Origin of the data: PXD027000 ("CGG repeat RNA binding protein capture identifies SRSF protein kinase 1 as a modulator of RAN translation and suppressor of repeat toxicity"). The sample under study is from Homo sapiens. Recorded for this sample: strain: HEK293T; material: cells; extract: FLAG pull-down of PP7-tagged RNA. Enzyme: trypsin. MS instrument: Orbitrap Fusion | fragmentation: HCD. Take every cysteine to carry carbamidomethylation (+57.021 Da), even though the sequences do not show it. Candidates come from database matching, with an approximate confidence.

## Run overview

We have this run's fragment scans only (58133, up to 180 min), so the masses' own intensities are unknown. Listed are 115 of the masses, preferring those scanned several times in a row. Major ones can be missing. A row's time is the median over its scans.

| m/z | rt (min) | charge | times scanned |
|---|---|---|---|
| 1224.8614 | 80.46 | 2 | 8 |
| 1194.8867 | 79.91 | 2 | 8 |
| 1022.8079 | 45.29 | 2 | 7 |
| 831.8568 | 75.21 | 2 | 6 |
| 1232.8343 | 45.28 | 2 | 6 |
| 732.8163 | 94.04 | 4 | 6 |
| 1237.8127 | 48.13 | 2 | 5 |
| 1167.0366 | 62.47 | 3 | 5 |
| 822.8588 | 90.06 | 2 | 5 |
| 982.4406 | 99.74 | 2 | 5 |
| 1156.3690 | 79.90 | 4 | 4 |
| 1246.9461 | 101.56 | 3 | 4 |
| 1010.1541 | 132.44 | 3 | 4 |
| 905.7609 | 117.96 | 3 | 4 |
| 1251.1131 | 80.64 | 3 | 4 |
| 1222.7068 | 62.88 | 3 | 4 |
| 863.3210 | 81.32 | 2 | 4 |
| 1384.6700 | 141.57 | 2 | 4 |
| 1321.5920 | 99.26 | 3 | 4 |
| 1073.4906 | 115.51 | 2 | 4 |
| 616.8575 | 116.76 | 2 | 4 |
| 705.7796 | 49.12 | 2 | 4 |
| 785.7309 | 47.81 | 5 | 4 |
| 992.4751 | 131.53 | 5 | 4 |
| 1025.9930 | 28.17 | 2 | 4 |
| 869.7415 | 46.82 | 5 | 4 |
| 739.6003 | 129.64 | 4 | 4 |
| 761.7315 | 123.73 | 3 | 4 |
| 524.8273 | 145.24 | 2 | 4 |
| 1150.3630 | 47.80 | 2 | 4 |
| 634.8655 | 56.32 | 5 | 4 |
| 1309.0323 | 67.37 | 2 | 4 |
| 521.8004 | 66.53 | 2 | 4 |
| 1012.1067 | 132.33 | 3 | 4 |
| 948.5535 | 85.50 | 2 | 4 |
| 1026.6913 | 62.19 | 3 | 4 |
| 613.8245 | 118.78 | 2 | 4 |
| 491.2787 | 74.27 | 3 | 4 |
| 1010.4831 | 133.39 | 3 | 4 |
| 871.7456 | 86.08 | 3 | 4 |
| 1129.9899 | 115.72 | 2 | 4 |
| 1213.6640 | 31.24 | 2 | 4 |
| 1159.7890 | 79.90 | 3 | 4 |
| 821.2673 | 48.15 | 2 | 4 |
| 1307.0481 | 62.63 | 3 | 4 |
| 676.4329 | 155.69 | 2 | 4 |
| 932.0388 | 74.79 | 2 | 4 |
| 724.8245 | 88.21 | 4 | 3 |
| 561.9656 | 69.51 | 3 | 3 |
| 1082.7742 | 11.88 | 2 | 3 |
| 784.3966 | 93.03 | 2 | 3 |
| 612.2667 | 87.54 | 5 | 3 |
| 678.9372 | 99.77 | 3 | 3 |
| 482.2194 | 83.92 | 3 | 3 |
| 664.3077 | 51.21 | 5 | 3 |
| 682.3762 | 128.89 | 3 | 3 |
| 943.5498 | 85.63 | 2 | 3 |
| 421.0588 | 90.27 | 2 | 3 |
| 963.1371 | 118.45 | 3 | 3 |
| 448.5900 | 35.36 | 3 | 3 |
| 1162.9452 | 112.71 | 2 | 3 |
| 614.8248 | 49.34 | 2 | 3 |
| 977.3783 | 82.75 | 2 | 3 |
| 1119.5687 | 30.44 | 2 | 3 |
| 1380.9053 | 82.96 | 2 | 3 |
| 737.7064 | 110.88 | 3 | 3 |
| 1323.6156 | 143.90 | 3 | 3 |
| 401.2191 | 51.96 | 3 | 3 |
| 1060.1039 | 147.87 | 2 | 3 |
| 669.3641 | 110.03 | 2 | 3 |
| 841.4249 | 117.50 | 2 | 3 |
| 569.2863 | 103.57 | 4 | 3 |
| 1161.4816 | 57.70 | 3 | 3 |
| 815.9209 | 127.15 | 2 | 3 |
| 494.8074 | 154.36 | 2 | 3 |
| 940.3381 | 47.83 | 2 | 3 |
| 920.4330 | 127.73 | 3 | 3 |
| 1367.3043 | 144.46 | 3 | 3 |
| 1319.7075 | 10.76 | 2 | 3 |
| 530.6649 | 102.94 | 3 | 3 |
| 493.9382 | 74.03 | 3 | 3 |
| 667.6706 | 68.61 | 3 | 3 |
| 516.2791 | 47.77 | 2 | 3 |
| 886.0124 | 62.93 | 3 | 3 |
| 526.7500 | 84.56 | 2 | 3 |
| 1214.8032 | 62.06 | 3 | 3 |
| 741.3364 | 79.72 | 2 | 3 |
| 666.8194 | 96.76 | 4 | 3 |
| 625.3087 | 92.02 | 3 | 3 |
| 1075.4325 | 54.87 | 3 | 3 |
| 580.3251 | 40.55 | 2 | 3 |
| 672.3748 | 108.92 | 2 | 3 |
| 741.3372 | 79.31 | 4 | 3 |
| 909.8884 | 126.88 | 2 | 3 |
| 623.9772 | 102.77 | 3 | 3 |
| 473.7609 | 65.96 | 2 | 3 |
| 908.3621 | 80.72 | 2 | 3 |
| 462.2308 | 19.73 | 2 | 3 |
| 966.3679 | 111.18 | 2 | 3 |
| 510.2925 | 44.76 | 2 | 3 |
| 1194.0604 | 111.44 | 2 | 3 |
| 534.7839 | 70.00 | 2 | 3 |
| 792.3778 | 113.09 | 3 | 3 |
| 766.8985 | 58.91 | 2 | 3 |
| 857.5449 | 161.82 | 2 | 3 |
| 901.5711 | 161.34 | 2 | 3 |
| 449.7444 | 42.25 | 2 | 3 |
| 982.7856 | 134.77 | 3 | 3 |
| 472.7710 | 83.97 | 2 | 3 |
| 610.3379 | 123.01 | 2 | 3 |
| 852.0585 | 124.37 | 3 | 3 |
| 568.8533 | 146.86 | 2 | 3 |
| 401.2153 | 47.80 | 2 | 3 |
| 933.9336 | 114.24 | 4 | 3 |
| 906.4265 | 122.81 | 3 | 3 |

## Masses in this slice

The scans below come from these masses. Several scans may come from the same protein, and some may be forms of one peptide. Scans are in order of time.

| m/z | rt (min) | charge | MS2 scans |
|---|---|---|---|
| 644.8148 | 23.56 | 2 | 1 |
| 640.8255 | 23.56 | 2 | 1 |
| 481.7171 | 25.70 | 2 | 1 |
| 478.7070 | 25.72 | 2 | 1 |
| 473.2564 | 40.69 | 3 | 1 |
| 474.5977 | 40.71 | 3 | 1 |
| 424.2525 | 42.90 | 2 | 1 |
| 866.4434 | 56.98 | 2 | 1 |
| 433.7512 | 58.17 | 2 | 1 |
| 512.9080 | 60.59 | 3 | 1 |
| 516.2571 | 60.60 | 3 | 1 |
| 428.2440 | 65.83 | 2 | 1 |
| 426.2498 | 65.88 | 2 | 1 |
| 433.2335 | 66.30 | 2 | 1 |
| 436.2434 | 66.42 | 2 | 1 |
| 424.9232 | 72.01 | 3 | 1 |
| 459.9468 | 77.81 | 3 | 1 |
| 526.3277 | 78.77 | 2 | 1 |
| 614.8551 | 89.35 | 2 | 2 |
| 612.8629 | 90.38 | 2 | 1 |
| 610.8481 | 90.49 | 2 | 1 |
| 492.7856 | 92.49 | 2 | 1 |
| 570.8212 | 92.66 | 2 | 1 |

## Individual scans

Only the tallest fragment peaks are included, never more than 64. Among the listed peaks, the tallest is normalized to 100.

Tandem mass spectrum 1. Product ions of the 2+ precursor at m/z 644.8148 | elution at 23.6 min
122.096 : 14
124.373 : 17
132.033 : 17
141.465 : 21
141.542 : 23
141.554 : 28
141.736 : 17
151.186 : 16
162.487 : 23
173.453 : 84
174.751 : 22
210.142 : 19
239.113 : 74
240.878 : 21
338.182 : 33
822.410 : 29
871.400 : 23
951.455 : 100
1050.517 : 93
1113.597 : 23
Possible identities: {"THVEK(+8.01)EDGEAR(+10.01)": 0.60}
Source protein: SNW domain-containing protein 1 (SNW1, Q13573), if the peptide is right
Peak labels: y7 = 822.410 | y8 = 951.455 | y9 = 1050.517 | b2 = 239.113 | b3 = 338.182

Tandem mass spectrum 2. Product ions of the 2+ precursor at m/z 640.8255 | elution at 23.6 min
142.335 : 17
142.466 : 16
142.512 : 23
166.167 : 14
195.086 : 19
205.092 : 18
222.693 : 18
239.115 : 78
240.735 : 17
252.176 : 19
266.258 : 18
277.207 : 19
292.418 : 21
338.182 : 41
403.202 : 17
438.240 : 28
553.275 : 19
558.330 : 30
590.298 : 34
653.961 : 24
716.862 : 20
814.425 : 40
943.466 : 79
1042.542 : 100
Possible identities: {"THVEK(+4.03)EDGEAR(+6.02)": 0.99}
Source protein: SNW domain-containing protein 1 (SNW1, Q13573)
Peak labels: y2 = 252.176 | y4 = 438.240 | y5 = 553.275 | y7 = 814.425 | y8 = 943.466 | y9 = 1042.542 | y10++ = 590.298 | b2 = 239.115 | b3 = 338.182

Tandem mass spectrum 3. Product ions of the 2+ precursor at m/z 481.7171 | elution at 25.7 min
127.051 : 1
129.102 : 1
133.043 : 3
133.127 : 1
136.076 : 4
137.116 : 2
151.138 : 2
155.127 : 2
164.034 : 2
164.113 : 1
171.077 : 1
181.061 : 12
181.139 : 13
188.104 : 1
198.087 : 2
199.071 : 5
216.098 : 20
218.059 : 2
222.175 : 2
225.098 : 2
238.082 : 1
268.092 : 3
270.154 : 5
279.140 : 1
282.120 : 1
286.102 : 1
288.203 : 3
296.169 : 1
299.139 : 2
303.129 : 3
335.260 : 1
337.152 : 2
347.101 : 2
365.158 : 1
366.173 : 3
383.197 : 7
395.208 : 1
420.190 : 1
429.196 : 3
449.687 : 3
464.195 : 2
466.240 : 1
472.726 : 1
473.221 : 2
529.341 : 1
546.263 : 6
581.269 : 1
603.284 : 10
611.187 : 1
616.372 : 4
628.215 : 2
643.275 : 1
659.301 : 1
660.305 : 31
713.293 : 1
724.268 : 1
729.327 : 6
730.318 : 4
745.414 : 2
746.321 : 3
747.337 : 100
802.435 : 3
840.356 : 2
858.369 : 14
Possible identities: {"SQSGGYSDR(+6.02)": 0.99}
Source protein: Cold-inducible RNA-binding protein (CIRBP, Q14011)
Peak labels: y1 = 181.139 | y2 = 296.169 | y3 = 383.197 | y4 = 546.263 | y5 = 603.284 | y6 = 660.305 | y7 = 747.337 | b2 = 216.098 | b3 = 303.129 | y1-NH3 = 164.113 | y2-NH3 = 279.140 | y3-NH3 = 366.173 | y6-NH3 = 643.275 | y7-H2O = 729.327 | y8-NH3 = 858.369 | y8-H2O++ = 429.196 | b2-H2O = 198.087 | b2-NH3 = 199.071 | b3-NH3 = 286.102 | a2 = 188.104 | imm. Y = 136.076

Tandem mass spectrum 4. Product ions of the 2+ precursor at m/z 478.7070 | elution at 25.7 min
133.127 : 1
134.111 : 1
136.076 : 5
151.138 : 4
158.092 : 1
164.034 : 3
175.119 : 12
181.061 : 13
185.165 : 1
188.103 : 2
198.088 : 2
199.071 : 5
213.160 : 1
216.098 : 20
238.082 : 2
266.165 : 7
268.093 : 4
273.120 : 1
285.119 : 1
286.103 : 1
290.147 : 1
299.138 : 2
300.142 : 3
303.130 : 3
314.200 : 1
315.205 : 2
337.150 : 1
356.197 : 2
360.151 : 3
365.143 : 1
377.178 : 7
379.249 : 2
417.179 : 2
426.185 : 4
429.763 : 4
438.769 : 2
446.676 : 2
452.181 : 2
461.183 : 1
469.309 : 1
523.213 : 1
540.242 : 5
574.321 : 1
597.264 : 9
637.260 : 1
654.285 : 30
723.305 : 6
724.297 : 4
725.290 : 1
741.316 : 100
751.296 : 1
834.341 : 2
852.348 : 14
Relative to scan 3, the neutral mass is about 6.02 Da lighter. The peaks in common include that scan's b2 and b3. Shifted by that mass: that scan's y1 to 175.119, y2 to 290.147, y3 to 377.178, y4 to 540.242, y5 to 597.264.
Possible identities: {"SQSGGYSDR": 0.99}
Source protein: Cold-inducible RNA-binding protein (CIRBP, Q14011)
Peak labels: y1 = 175.119 | y2 = 290.147 | y3 = 377.178 | y4 = 540.242 | y5 = 597.264 | y5++ = 299.138 | y6 = 654.285 | y7 = 741.316 | b2 = 216.098 | b3 = 303.130 | b4 = 360.151 | y1-NH3 = 158.092 | y2-NH3 = 273.120 | y4-NH3 = 523.213 | y6-NH3 = 637.260 | y7-H2O = 723.305 | y7-NH3 = 724.297 | y8-NH3 = 852.348 | y8-H2O++ = 426.185 | b2-H2O = 198.088 | b2-NH3 = 199.071 | b3-H2O = 285.119 | b3-NH3 = 286.103 | a2 = 188.103 | internal SGGY = 365.143 | imm. Y = 136.076

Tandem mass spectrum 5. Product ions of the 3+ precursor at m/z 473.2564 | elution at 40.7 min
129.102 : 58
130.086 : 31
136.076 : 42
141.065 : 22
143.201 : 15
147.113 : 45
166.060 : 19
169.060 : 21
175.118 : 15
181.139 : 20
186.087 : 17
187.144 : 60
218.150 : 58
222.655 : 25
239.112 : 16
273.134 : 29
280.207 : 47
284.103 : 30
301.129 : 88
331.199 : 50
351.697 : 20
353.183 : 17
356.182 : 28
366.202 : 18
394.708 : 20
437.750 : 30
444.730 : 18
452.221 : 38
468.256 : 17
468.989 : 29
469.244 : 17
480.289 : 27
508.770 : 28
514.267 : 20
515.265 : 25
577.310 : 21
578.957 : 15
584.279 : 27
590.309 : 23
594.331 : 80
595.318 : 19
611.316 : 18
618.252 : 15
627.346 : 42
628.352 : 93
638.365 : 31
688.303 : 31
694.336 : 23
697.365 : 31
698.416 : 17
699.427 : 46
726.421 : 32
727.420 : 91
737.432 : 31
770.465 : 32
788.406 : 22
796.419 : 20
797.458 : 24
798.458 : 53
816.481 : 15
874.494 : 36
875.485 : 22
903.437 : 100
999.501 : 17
Possible identities: {"ANGTTVHVGIHPSK": 0.90}
Source protein: Large ribosomal subunit protein uL24 (RPL26, P61254) (or a close relative)
Peak labels: y1 = 147.113 | y3 = 331.199 | y4 = 468.256 | y6 = 638.365 | y7 = 737.432 | y8 = 874.494 | y8++ = 437.750 | b2 = 186.087 | y1-H2O = 129.102 | y1-NH3 = 130.086 | b2-NH3 = 169.060

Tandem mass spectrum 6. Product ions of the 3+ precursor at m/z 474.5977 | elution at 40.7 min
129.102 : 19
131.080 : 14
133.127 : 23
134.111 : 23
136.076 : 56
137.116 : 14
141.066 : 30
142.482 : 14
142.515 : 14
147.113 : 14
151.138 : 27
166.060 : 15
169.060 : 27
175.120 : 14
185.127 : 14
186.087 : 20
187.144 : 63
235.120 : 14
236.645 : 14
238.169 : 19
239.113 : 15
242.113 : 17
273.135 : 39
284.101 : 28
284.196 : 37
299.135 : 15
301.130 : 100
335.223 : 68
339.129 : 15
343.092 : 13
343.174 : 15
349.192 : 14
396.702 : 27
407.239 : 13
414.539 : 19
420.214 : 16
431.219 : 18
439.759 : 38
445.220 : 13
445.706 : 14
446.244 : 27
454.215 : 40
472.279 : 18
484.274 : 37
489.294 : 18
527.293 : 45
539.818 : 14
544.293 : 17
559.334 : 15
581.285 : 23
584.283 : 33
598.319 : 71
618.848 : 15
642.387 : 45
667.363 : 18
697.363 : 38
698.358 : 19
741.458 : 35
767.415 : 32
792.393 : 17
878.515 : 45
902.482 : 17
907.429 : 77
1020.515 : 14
Compared with scan 5, the neutral mass is about 4.02 Da heavier. Shared peaks include scan 5's b2. Moved by the same mass: scan 5's y1 to 151.138, y3 to 335.223, y4 to 472.279, y6 to 642.387, y7 to 741.458.
Possible identities: {"ANGTTVHVGIHPSK(+4.03)": 0.99}
Source protein: Large ribosomal subunit protein uL24 (RPL26, P61254) (or a close relative)
Peak labels: y1 = 151.138 | y2 = 238.169 | y3 = 335.223 | y4 = 472.279 | y4++ = 236.645 | y6 = 642.387 | y7 = 741.458 | y8 = 878.515 | y8++ = 439.759 | y9++ = 489.294 | y10++ = 539.818 | y12++ = 618.848 | b2 = 186.087 | y1-H2O = 133.127 | y1-NH3 = 134.111 | y13-NH3++ = 667.363 | b2-NH3 = 169.060 | internal HVGI = 407.239

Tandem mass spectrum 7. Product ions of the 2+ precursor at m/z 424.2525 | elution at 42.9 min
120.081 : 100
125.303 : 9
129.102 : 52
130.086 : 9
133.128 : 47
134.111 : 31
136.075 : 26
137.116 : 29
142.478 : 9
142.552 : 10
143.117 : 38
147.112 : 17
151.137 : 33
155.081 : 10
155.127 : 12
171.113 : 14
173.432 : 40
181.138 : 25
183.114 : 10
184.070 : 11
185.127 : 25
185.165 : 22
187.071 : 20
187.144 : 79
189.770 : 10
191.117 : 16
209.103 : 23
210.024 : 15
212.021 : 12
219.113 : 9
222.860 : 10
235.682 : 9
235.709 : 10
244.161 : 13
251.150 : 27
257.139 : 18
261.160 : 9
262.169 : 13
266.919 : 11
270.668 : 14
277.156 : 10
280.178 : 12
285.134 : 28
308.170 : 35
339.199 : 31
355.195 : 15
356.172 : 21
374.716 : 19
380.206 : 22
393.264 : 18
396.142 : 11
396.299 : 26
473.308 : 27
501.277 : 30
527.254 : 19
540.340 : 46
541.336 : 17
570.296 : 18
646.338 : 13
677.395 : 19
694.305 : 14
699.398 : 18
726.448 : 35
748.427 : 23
Possible identities: {"VAHFLEK(+4.03)": 0.99}
Source protein: Coatomer subunit beta' (COPB2, P35606)
Peak labels: y1 = 151.137 | y2 = 280.178 | y3 = 393.264 | y4 = 540.340 | y4++ = 270.668 | y5 = 677.395 | y5++ = 339.199 | y6 = 748.427 | y6++ = 374.716 | b2 = 171.113 | b3 = 308.170 | y1-H2O = 133.128 | y1-NH3 = 134.111 | y2-H2O = 262.169 | a2 = 143.117 | internal AHF = 356.172 | imm. F = 120.081

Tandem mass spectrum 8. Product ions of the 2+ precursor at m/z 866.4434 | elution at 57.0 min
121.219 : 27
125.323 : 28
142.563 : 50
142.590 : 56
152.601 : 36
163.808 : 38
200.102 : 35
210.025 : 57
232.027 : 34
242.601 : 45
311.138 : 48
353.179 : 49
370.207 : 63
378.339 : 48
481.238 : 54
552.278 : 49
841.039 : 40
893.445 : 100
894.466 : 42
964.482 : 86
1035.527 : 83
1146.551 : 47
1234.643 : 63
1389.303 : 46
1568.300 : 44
Possible identities: {"QLQQAQAAGAEQEVEK(+4.03)": 0.90}
Source protein: Flap endonuclease 1 (FEN1, P39748)
Peak labels: y8 = 893.445 | y9 = 964.482 | y10 = 1035.527 | b3 = 370.207 | y11-NH3 = 1146.551 | b3-NH3 = 353.179 | b4-NH3 = 481.238 | b5-NH3 = 552.278 | internal QA = 200.102

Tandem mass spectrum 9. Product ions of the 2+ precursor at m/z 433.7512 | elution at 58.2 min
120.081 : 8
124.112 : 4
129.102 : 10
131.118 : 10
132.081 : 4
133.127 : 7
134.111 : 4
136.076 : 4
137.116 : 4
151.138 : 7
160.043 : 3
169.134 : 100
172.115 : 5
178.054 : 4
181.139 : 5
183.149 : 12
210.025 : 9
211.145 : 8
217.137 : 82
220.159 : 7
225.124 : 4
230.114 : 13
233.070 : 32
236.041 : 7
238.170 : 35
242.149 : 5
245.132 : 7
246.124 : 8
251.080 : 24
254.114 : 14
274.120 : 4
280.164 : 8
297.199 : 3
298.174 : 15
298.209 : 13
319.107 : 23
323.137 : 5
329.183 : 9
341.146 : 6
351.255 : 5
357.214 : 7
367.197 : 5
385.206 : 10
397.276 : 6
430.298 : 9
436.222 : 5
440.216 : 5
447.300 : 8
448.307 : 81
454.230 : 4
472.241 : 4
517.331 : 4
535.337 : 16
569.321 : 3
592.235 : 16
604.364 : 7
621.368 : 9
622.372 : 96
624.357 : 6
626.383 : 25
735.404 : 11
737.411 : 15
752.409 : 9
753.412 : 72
Possible identities: {"IMSSPLSK(+4.03)": 0.99}
Source protein: Large ribosomal subunit protein uL24 (RPL26, P61254) (or a close relative)
Peak labels: y1 = 151.138 | y2 = 238.170 | y3 = 351.255 | y4 = 448.307 | y5 = 535.337 | y6 = 622.372 | y7 = 753.412 | b2 = 245.132 | y1-H2O = 133.127 | y1-NH3 = 134.111 | y2-H2O = 220.159 | y4-H2O = 430.298 | y5-H2O = 517.331 | y6-H2O = 604.364 | y7-H2O = 735.404 | a2 = 217.137 | internal PL-CO = 183.149 | internal PL = 211.145 | internal SPL-H2O = 280.164 | internal SPL = 298.174 | internal SSPL = 385.206

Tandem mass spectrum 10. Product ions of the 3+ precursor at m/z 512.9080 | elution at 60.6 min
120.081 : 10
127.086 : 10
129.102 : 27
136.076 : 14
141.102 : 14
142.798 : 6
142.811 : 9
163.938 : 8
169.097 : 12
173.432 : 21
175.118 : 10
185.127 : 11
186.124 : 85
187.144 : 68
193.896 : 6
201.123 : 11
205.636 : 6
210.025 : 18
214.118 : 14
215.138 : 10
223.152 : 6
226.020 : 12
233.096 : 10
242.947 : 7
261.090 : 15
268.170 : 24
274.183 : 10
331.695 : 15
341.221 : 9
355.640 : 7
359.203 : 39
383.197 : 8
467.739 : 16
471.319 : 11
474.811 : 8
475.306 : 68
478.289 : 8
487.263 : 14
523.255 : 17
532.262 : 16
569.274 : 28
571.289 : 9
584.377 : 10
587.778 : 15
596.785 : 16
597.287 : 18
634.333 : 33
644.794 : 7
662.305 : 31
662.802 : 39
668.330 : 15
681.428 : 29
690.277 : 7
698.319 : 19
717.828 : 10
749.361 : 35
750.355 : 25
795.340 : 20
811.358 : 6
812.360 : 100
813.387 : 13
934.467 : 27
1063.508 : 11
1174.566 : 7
Possible identities: {"NVMEEGKDFQPSR": 0.99}
Source protein: Coatomer subunit beta' (COPB2, P35606)
Peak labels: y1 = 175.118 | y3 = 359.203 | y4 = 487.263 | y5 = 634.333 | y6 = 749.361 | y8 = 934.467 | y8++ = 467.739 | y9 = 1063.508 | y9++ = 532.262 | y10++ = 596.785 | y11++ = 662.305 | b2 = 214.118 | y9-H2O++ = 523.255 | y10-H2O = 1174.566 | y10-H2O++ = 587.778 | a2 = 186.124 | imm. F = 120.081 | y10++ isotope = 597.287 | y11++ isotope = 662.802

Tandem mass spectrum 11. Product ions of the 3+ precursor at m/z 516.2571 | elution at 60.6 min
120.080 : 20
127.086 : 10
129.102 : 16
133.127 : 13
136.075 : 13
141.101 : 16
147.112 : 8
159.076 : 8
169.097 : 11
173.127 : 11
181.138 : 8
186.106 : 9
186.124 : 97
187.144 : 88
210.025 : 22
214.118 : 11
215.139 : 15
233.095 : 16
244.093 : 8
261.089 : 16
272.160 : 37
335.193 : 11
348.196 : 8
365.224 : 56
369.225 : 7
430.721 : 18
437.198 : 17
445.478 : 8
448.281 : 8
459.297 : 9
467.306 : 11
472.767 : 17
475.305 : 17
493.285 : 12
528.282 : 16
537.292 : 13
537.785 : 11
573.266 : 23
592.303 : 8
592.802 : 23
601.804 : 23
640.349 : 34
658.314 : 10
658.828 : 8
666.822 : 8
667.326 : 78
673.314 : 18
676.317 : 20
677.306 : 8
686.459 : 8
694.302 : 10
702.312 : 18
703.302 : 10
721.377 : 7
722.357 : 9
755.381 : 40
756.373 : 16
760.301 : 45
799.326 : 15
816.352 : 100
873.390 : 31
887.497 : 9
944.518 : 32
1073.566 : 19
Relative to scan 10, this peptide measures about 10.05 Da heavier. The peaks in common include scan 10's b2. Moved by the same mass, divided by the ion's charge: that scan's y8 to 944.518, y8++ to 472.767, y9 to 1073.566, y9++ to 537.292, y10++ to 601.804.
Possible identities: {"NVMEEGK(+4.03)DFQPSR(+6.02)": 0.99}
Source protein: Coatomer subunit beta' (COPB2, P35606)
Peak labels: y1 = 181.138 | y3 = 365.224 | y4 = 493.285 | y5 = 640.349 | y6 = 755.381 | y7 = 887.497 | y8 = 944.518 | y8++ = 472.767 | y9 = 1073.566 | y9++ = 537.292 | y10++ = 601.804 | y11++ = 667.326 | b2 = 214.118 | y3-NH3 = 348.196 | y9-H2O++ = 528.282 | y10-H2O++ = 592.802 | y11-H2O++ = 658.314 | a2 = 186.124 | imm. F = 120.080

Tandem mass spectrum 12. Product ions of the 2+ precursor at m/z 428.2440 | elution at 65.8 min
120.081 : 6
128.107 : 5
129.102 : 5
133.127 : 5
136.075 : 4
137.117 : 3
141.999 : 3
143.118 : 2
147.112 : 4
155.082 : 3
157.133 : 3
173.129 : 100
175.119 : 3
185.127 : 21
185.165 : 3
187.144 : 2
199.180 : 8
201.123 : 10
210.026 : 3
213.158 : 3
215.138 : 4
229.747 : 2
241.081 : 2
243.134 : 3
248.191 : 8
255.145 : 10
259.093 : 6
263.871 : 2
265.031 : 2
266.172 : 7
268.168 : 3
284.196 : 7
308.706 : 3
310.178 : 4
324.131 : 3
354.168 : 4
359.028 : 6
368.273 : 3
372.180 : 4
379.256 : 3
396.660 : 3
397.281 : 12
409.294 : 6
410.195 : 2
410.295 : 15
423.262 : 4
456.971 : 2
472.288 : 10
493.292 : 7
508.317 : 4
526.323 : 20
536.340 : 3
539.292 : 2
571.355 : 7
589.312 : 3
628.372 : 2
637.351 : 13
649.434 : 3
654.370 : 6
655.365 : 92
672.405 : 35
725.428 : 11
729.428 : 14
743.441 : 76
Possible identities: {"SIEEIVR(+10.01)": 0.99}
Source protein: Flap endonuclease 1 (FEN1, P39748)
Peak labels: y1 = 185.127 | y2 = 284.196 | y3 = 397.281 | y4 = 526.323 | y5 = 655.365 | b2 = 201.123 | y4-H2O = 508.317 | y5-H2O = 637.351 | a2 = 173.129 | internal IV-CO = 185.165 | internal IV = 213.158 | internal IE-CO = 215.138 | internal EE-H2O = 241.081 | internal IE = 243.134 | internal EE = 259.093 | internal IEE-H2O = 354.168 | internal IEE = 372.180

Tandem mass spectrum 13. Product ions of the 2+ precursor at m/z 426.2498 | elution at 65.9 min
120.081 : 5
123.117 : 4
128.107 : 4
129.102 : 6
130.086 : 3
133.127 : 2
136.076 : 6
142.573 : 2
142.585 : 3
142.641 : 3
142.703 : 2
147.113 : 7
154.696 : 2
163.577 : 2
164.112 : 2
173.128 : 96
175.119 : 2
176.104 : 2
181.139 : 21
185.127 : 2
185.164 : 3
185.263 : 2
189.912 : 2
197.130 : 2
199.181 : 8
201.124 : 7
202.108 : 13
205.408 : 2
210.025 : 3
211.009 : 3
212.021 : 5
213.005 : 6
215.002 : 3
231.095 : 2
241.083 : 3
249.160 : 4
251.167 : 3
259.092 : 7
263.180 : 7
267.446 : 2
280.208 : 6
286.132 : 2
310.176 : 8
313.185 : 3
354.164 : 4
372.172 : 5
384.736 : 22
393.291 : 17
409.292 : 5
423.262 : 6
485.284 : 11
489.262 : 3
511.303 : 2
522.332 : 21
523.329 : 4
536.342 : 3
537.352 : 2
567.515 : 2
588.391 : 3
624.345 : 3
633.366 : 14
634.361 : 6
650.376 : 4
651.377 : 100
Against scan 12, the neutral mass is about 3.99 Da lighter. The peaks in common include that scan's b2. Shifted by that mass: scan 12's y1 to 181.139, y2 to 280.208, y3 to 393.291, y4 to 522.332, y5 to 651.377.
Possible identities: {"SIEEIVR(+6.02)": 0.99}
Source protein: Flap endonuclease 1 (FEN1, P39748)
Peak labels: y1 = 181.139 | y2 = 280.208 | y3 = 393.291 | y4 = 522.332 | y5 = 651.377 | b2 = 201.124 | y1-NH3 = 164.112 | y2-NH3 = 263.180 | y5-H2O = 633.366 | a2 = 173.128 | internal EE-H2O = 241.083 | internal EE = 259.092

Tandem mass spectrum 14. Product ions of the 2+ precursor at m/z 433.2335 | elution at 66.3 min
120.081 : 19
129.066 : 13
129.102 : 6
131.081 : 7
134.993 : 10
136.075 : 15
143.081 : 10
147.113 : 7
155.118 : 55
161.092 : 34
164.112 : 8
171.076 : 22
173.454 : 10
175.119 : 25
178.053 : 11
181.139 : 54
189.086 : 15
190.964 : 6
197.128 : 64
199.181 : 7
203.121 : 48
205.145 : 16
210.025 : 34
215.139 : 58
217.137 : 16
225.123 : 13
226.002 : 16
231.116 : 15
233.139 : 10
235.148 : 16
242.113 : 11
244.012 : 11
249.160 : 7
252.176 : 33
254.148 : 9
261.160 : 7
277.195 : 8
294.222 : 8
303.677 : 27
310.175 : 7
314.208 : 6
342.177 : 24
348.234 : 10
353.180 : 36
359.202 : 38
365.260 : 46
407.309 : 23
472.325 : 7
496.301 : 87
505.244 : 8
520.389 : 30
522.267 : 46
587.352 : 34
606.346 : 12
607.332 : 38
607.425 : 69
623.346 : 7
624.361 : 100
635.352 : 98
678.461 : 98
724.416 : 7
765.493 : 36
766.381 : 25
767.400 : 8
Possible identities: {"VMLYPSR": 0.95}
Source protein: Large ribosomal subunit protein eL33 (RPL35A, P18077)
Peak labels: y1 = 175.119 | y3 = 359.202 | y4 = 522.267 | y5 = 635.352 | b2 = 231.116 | y3-NH3 = 342.177 | y4-NH3 = 505.244 | a2 = 203.121 | imm. Y = 136.075

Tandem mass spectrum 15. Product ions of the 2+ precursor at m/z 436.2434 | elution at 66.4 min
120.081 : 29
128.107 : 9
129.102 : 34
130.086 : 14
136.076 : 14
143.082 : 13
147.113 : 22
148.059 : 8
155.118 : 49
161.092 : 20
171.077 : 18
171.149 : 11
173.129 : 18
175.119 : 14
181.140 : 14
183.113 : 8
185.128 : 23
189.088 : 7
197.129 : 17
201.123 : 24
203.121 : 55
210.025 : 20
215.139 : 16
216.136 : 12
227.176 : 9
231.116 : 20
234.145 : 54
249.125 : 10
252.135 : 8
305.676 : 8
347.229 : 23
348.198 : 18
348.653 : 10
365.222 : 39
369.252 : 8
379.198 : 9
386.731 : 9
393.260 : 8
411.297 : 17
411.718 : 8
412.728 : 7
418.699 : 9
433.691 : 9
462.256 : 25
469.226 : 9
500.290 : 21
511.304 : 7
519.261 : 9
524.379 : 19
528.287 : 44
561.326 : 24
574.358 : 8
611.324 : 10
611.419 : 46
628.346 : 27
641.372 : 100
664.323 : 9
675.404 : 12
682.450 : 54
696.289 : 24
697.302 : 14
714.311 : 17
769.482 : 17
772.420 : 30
Relative to scan 14, the neutral mass is about 6.02 Da heavier. The peaks in common include that scan's b2. Moved by the same mass: that scan's y1 to 181.140, y3 to 365.222, y4 to 528.287, y5 to 641.372.
Possible identities: {"VMLYPSR(+6.02)": 0.99}
Source protein: Large ribosomal subunit protein eL33 (RPL35A, P18077)
Peak labels: y1 = 181.140 | y3 = 365.222 | y4 = 528.287 | y5 = 641.372 | y6 = 772.420 | b2 = 231.116 | y3-NH3 = 348.198 | a2 = 203.121 | imm. Y = 136.076

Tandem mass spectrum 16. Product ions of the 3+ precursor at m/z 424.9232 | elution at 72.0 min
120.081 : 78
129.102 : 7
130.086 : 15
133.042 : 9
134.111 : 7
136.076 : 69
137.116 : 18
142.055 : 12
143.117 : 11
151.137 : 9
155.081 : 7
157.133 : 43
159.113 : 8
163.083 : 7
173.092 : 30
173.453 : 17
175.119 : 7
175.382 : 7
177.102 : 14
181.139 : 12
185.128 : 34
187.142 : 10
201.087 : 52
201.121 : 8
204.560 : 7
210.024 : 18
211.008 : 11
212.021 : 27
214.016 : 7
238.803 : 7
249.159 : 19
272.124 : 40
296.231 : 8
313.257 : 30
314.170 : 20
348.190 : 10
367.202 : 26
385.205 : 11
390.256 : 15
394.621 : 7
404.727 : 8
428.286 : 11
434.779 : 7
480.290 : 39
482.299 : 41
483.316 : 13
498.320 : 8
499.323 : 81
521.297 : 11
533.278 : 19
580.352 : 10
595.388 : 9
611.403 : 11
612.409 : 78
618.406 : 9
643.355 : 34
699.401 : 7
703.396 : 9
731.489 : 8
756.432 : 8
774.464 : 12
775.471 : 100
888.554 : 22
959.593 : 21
Possible identities: {"LAEALYIADR(+6.02)K(+4.03)": 0.99}
Source protein: SNW domain-containing protein 1 (SNW1, Q13573)
Peak labels: y1 = 151.137 | y2 = 313.257 | y2++ = 157.133 | y3 = 428.286 | y4 = 499.323 | y5 = 612.409 | y6 = 775.471 | y7 = 888.554 | y8 = 959.593 | b2 = 185.128 | b3 = 314.170 | b4 = 385.205 | y1-NH3 = 134.111 | y2-NH3 = 296.231 | y4-NH3 = 482.299 | y5-NH3 = 595.388 | b4-H2O = 367.202 | b7-H2O = 756.432 | internal AE-CO = 173.092 | internal AE = 201.087 | internal AEA = 272.124 | internal ALY = 348.190 | imm. Y = 136.076

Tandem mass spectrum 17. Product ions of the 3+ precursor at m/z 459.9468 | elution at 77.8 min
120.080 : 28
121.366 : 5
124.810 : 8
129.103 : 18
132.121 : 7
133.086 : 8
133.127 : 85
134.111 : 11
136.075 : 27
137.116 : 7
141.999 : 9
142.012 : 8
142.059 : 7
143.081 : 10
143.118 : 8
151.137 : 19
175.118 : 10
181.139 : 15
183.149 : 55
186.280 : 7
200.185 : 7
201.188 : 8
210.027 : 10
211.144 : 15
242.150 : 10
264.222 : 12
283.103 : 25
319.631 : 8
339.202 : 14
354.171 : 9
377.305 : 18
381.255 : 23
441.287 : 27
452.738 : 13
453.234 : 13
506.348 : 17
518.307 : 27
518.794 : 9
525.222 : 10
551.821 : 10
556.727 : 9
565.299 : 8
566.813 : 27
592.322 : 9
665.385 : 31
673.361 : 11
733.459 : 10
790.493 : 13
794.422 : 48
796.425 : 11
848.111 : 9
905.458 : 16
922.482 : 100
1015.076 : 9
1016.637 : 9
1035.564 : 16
Possible identities: {"K(+4.03)LPIQEFHLSR(+6.02)": 0.99}
Source protein: Flap endonuclease 1 (FEN1, P39748)
Peak labels: y1 = 181.139 | y3 = 381.255 | y5 = 665.385 | y6 = 794.422 | y7 = 922.482 | y8 = 1035.564 | y9++ = 566.813 | y7-NH3 = 905.458 | y7-H2O++ = 452.738 | y7-NH3++ = 453.234 | internal PIQ = 339.202 | imm. F = 120.080

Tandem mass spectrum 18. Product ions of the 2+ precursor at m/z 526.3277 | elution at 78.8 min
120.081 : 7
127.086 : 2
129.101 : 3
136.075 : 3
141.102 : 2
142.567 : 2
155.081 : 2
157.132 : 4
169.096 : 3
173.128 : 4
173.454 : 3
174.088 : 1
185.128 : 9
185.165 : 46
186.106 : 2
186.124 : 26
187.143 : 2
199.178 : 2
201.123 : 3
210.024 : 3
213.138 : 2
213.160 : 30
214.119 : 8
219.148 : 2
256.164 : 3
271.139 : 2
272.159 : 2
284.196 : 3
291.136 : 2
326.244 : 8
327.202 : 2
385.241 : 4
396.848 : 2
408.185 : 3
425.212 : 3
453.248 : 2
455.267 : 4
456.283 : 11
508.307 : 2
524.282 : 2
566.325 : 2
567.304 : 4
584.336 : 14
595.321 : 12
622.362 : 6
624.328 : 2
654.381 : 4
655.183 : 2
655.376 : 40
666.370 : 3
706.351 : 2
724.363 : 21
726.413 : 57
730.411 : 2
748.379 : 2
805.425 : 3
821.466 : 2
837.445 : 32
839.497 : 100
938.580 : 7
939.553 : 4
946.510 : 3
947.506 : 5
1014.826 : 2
Possible identities: {"IVLAAQAISR(+10.01)": 0.95}
Source protein: Translation initiation factor eIF2B subunit delta (EIF2B4, Q9UI10)
Peak labels: y1 = 185.128 | y2 = 272.159 | y3 = 385.241 | y4 = 456.283 | y5 = 584.336 | y6 = 655.376 | y7 = 726.413 | y8 = 839.497 | b2 = 213.160 | b3 = 326.244 | y5-H2O = 566.325 | a2 = 185.165 | internal IS-CO = 173.128 | internal IS = 201.123 | internal LAA = 256.164 | internal AAQ = 271.139 | internal VLA = 284.196

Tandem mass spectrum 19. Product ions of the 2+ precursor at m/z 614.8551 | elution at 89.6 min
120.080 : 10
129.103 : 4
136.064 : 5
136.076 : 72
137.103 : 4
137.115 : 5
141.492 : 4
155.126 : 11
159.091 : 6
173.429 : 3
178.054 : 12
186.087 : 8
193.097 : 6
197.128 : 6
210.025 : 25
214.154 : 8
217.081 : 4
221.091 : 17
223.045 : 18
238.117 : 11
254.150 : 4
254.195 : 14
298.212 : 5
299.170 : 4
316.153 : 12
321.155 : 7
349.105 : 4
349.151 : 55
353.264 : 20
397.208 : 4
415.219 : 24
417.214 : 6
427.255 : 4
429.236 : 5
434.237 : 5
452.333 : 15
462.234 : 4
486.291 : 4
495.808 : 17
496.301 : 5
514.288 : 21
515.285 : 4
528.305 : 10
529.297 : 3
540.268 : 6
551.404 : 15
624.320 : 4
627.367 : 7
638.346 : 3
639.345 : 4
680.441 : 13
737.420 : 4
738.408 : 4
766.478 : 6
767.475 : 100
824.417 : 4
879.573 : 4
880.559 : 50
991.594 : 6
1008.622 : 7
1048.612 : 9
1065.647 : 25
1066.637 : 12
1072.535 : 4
Possible identities: {"YGQISEVVVVK(+8.01)": 0.99}
Source protein: Cold-inducible RNA-binding protein (CIRBP, Q14011)
Peak labels: y1 = 155.126 | y2 = 254.195 | y3 = 353.264 | y4 = 452.333 | y5 = 551.404 | y6 = 680.441 | y7 = 767.475 | y8 = 880.559 | y9 = 1008.622 | y10 = 1065.647 | b2 = 221.091 | b3 = 349.151 | b4 = 462.234 | y1-H2O = 137.115 | y9-NH3 = 991.594 | y9-H2O++ = 495.808 | y9-NH3++ = 496.301 | y10-NH3 = 1048.612 | a2 = 193.097 | a3 = 321.155 | a4 = 434.237 | internal GQ = 186.087 | internal SE = 217.081 | internal VVV = 298.212 | internal GQI = 299.170 | internal SEV = 316.153 | internal SEVV = 415.219 | internal EVVV = 427.255 | internal ISEV = 429.236 | imm. Y = 136.076

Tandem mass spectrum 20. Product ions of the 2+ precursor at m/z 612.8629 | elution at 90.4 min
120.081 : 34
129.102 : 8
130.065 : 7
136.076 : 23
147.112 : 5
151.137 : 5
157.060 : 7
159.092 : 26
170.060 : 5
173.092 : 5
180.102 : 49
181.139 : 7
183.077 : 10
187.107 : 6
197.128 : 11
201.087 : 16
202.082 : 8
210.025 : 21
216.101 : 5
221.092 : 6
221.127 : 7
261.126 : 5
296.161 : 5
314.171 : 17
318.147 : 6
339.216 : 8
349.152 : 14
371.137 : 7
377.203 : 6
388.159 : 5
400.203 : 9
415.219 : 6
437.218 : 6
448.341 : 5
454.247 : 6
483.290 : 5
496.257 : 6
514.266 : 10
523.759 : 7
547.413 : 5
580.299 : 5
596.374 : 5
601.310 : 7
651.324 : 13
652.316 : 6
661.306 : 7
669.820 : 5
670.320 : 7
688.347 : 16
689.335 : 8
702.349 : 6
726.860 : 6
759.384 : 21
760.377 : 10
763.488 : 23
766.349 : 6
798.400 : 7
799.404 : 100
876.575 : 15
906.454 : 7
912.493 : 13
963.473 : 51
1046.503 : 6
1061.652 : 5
Relative to scan 19, this peptide measures about 3.98 Da lighter. Shared peaks include that scan's b2 and b3. Moved by the same mass: that scan's y1 to 151.137, y4 to 448.341, y5 to 547.413, y7 to 763.488, y8 to 876.575.
Possible identities: {"YGQISEVVVVK(+4.03)": 0.80}
Source protein: Cold-inducible RNA-binding protein (CIRBP, Q14011), if the peptide is right
Peak labels: y1 = 151.137 | y4 = 448.341 | y5 = 547.413 | y7 = 763.488 | y8 = 876.575 | y10 = 1061.652 | b2 = 221.092 | b3 = 349.152 | imm. Y = 136.076

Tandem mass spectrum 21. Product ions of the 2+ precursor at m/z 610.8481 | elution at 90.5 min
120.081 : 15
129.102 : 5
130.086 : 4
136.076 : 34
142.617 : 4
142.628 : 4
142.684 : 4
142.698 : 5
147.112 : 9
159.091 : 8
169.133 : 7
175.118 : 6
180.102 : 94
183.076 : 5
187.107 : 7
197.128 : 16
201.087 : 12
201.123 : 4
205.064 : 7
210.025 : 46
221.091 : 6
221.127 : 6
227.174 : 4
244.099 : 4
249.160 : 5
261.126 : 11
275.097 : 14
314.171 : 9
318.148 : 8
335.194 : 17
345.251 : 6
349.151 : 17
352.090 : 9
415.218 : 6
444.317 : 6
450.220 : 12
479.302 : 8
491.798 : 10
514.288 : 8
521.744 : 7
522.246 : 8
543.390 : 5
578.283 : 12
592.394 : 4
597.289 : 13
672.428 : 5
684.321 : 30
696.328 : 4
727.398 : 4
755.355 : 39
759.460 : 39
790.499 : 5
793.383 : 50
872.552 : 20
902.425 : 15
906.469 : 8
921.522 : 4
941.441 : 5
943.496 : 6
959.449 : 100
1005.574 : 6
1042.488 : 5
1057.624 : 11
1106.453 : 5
Against scan 19, this peptide measures about 8.01 Da lighter. Recurring here: that scan's b2 and b3. Shifted by that mass: scan 19's y1 to 147.112, y3 to 345.251, y4 to 444.317, y5 to 543.390, y6 to 672.428.
Possible identities: {"YGQISEVVVVK": 0.99}
Source protein: Cold-inducible RNA-binding protein (CIRBP, Q14011)
Peak labels: y1 = 147.112 | y3 = 345.251 | y4 = 444.317 | y5 = 543.390 | y6 = 672.428 | y7 = 759.460 | y8 = 872.552 | y10 = 1057.624 | b2 = 221.091 | b3 = 349.151 | y1-H2O = 129.102 | y1-NH3 = 130.086 | y9-H2O++ = 491.798 | imm. Y = 136.076
Another precursor seems to contribute: LM(+15.99)GFASFDSTK [z=2] - b2 = 261.126 | b3 = 318.148 | y3 = 335.194 | y4 = 450.220 | y5 = 597.289 | y6 = 684.321 | y7 = 755.355 | y8 = 902.425 | y9 = 959.449

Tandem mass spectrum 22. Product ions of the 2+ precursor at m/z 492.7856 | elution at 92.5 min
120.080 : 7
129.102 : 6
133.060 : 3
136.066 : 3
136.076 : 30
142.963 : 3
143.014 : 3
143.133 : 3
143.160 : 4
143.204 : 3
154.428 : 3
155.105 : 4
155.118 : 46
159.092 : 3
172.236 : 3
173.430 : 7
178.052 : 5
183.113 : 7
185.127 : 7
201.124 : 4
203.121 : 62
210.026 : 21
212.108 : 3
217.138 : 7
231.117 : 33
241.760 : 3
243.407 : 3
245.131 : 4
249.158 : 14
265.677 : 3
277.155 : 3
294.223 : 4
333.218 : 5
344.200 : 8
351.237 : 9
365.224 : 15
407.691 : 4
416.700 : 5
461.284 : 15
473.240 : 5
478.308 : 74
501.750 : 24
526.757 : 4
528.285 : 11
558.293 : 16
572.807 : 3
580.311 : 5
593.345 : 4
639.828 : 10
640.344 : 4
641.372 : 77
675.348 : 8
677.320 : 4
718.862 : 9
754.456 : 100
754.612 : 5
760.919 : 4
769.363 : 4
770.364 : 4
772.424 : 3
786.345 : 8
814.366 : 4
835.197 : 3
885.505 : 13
Relative to scan 15, this peptide measures about 113.08 Da heavier. The peaks in common include scan 15's b2. Shifted by that mass: scan 15's y1 to 294.223 (y2 here), y3 to 478.308 (y4 here), y4 to 641.372 (y5 here), y5 to 754.456 (y6 here), y6 to 885.505 (y7 here).
Possible identities: {"VMLYPSR(+6.02)I": 0.99}
Source protein: Large ribosomal subunit protein eL33 (RPL35A, P18077)
Peak labels: y2 = 294.223 | y4 = 478.308 | y5 = 641.372 | y6 = 754.456 | y7 = 885.505 | b2 = 231.117 | b3 = 344.200 | y4-NH3 = 461.284 | a2 = 203.121 | internal ML-CO = 217.138 | internal ML = 245.131 | internal LY-CO = 249.158 | internal LY = 277.155 | imm. Y = 136.076

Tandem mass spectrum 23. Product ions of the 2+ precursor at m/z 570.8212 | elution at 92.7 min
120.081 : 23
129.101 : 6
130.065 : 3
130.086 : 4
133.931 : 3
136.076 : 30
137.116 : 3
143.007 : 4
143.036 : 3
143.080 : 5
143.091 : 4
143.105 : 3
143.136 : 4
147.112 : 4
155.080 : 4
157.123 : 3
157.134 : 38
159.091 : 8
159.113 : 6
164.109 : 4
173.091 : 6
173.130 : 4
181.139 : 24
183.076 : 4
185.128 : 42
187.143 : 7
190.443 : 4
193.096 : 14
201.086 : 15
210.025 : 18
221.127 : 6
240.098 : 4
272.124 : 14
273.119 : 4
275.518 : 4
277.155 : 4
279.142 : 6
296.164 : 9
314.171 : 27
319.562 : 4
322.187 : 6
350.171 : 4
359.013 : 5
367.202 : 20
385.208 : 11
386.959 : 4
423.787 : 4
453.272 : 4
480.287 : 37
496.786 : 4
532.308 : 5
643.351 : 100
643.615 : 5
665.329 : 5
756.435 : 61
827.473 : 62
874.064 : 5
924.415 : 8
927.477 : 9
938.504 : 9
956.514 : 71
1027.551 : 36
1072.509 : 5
Relative to scan 16, this peptide measures about 132.12 Da lighter. Shared peaks include scan 16's b2, b3 and b4. Shifted by that mass: scan 16's y2 to 181.139 (y1 here), y3 to 296.164 (y2 here), y4 to 367.202 (y3 here), y5 to 480.287 (y4 here), y6 to 643.351 (y5 here).
Possible identities: {"LAEALYIADR(+6.02)": 0.99}
Source protein: SNW domain-containing protein 1 (SNW1, Q13573)
Peak labels: y1 = 181.139 | y2 = 296.164 | y3 = 367.202 | y4 = 480.287 | y5 = 643.351 | y6 = 756.435 | y7 = 827.473 | y8 = 956.514 | y9 = 1027.551 | b2 = 185.128 | b3 = 314.171 | b4 = 385.208 | y2-NH3 = 279.142 | y8-H2O = 938.504 | a2 = 157.134 | internal AE-CO = 173.091 | internal AE-H2O = 183.076 | internal AE = 201.086 | internal AEA = 272.124 | internal LY = 277.155 | imm. Y = 136.076

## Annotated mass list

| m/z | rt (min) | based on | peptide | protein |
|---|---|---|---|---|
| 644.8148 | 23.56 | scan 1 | THVEK(+8.01)EDGEAR(+10.01) (uncertain) | SNW1, if the peptide is right |
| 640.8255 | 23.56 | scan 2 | THVEK(+4.03)EDGEAR(+6.02) | SNW1 |
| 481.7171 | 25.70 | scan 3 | SQSGGYSDR(+6.02) | CIRBP |
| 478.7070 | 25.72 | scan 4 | SQSGGYSDR | CIRBP |
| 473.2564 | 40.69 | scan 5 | ANGTTVHVGIHPSK | RPL26 (or a close relative) |
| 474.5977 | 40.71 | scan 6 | ANGTTVHVGIHPSK(+4.03) | RPL26 (or a close relative) |
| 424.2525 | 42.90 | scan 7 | VAHFLEK(+4.03) | COPB2 |
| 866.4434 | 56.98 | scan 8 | QLQQAQAAGAEQEVEK(+4.03) | FEN1 |
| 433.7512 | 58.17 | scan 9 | IMSSPLSK(+4.03) | RPL26 (or a close relative) |
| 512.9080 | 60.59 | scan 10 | NVMEEGKDFQPSR | COPB2 |
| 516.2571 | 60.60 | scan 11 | NVMEEGK(+4.03)DFQPSR(+6.02) | COPB2 |
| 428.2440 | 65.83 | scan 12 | SIEEIVR(+10.01) | FEN1 |
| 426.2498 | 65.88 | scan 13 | SIEEIVR(+6.02) | FEN1 |
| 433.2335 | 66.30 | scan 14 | VMLYPSR | RPL35A |
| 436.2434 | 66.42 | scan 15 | VMLYPSR(+6.02) | RPL35A |
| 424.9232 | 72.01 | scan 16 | LAEALYIADR(+6.02)K(+4.03) | SNW1 |
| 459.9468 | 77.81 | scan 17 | K(+4.03)LPIQEFHLSR(+6.02) | FEN1 |
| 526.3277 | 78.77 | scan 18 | IVLAAQAISR(+10.01) | EIF2B4 |
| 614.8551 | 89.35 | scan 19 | YGQISEVVVVK(+8.01) | CIRBP |
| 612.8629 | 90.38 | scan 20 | YGQISEVVVVK(+4.03) (uncertain) | CIRBP, if the peptide is right |
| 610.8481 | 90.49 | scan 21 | YGQISEVVVVK | CIRBP |
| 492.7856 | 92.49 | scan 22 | VMLYPSR(+6.02)I | RPL35A |
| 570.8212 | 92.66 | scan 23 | LAEALYIADR(+6.02) | SNW1 |

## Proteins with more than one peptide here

- Scans 2, 16 and 23: 3 peptides of SNW domain-containing protein 1 (SNW1, Q13573). These scans cover residues 287-297 and 340-350 of its 536 residues. Scan 1 may belong here too.
- Scans 3, 4, 19 and 21: 2 peptides of Cold-inducible RNA-binding protein (CIRBP, Q14011). These scans cover residues 29-39 and 146-154 of its 172 residues. Scan 20 may belong here too.
- Scans 5, 6 and 9: 2 peptides of Large ribosomal subunit protein uL24 (RPL26, P61254). These scans cover residues 29-36 and 90-103 of its 145 residues. Each could also come from a close relative.
- Scans 7, 10 and 11: 2 peptides of Coatomer subunit beta' (COPB2, P35606). These scans cover residues 621-627 and 834-846 of its 906 residues.
- Scans 8, 12, 13 and 17: 3 peptides of Flap endonuclease 1 (FEN1, P39748). These scans cover residues 110-125, 201-211 and 255-261 of its 380 residues.
- Scans 14, 15 and 22: 2 peptides of Large ribosomal subunit protein eL33 (RPL35A, P18077). These scans cover residues 103-110 of its 110 residues.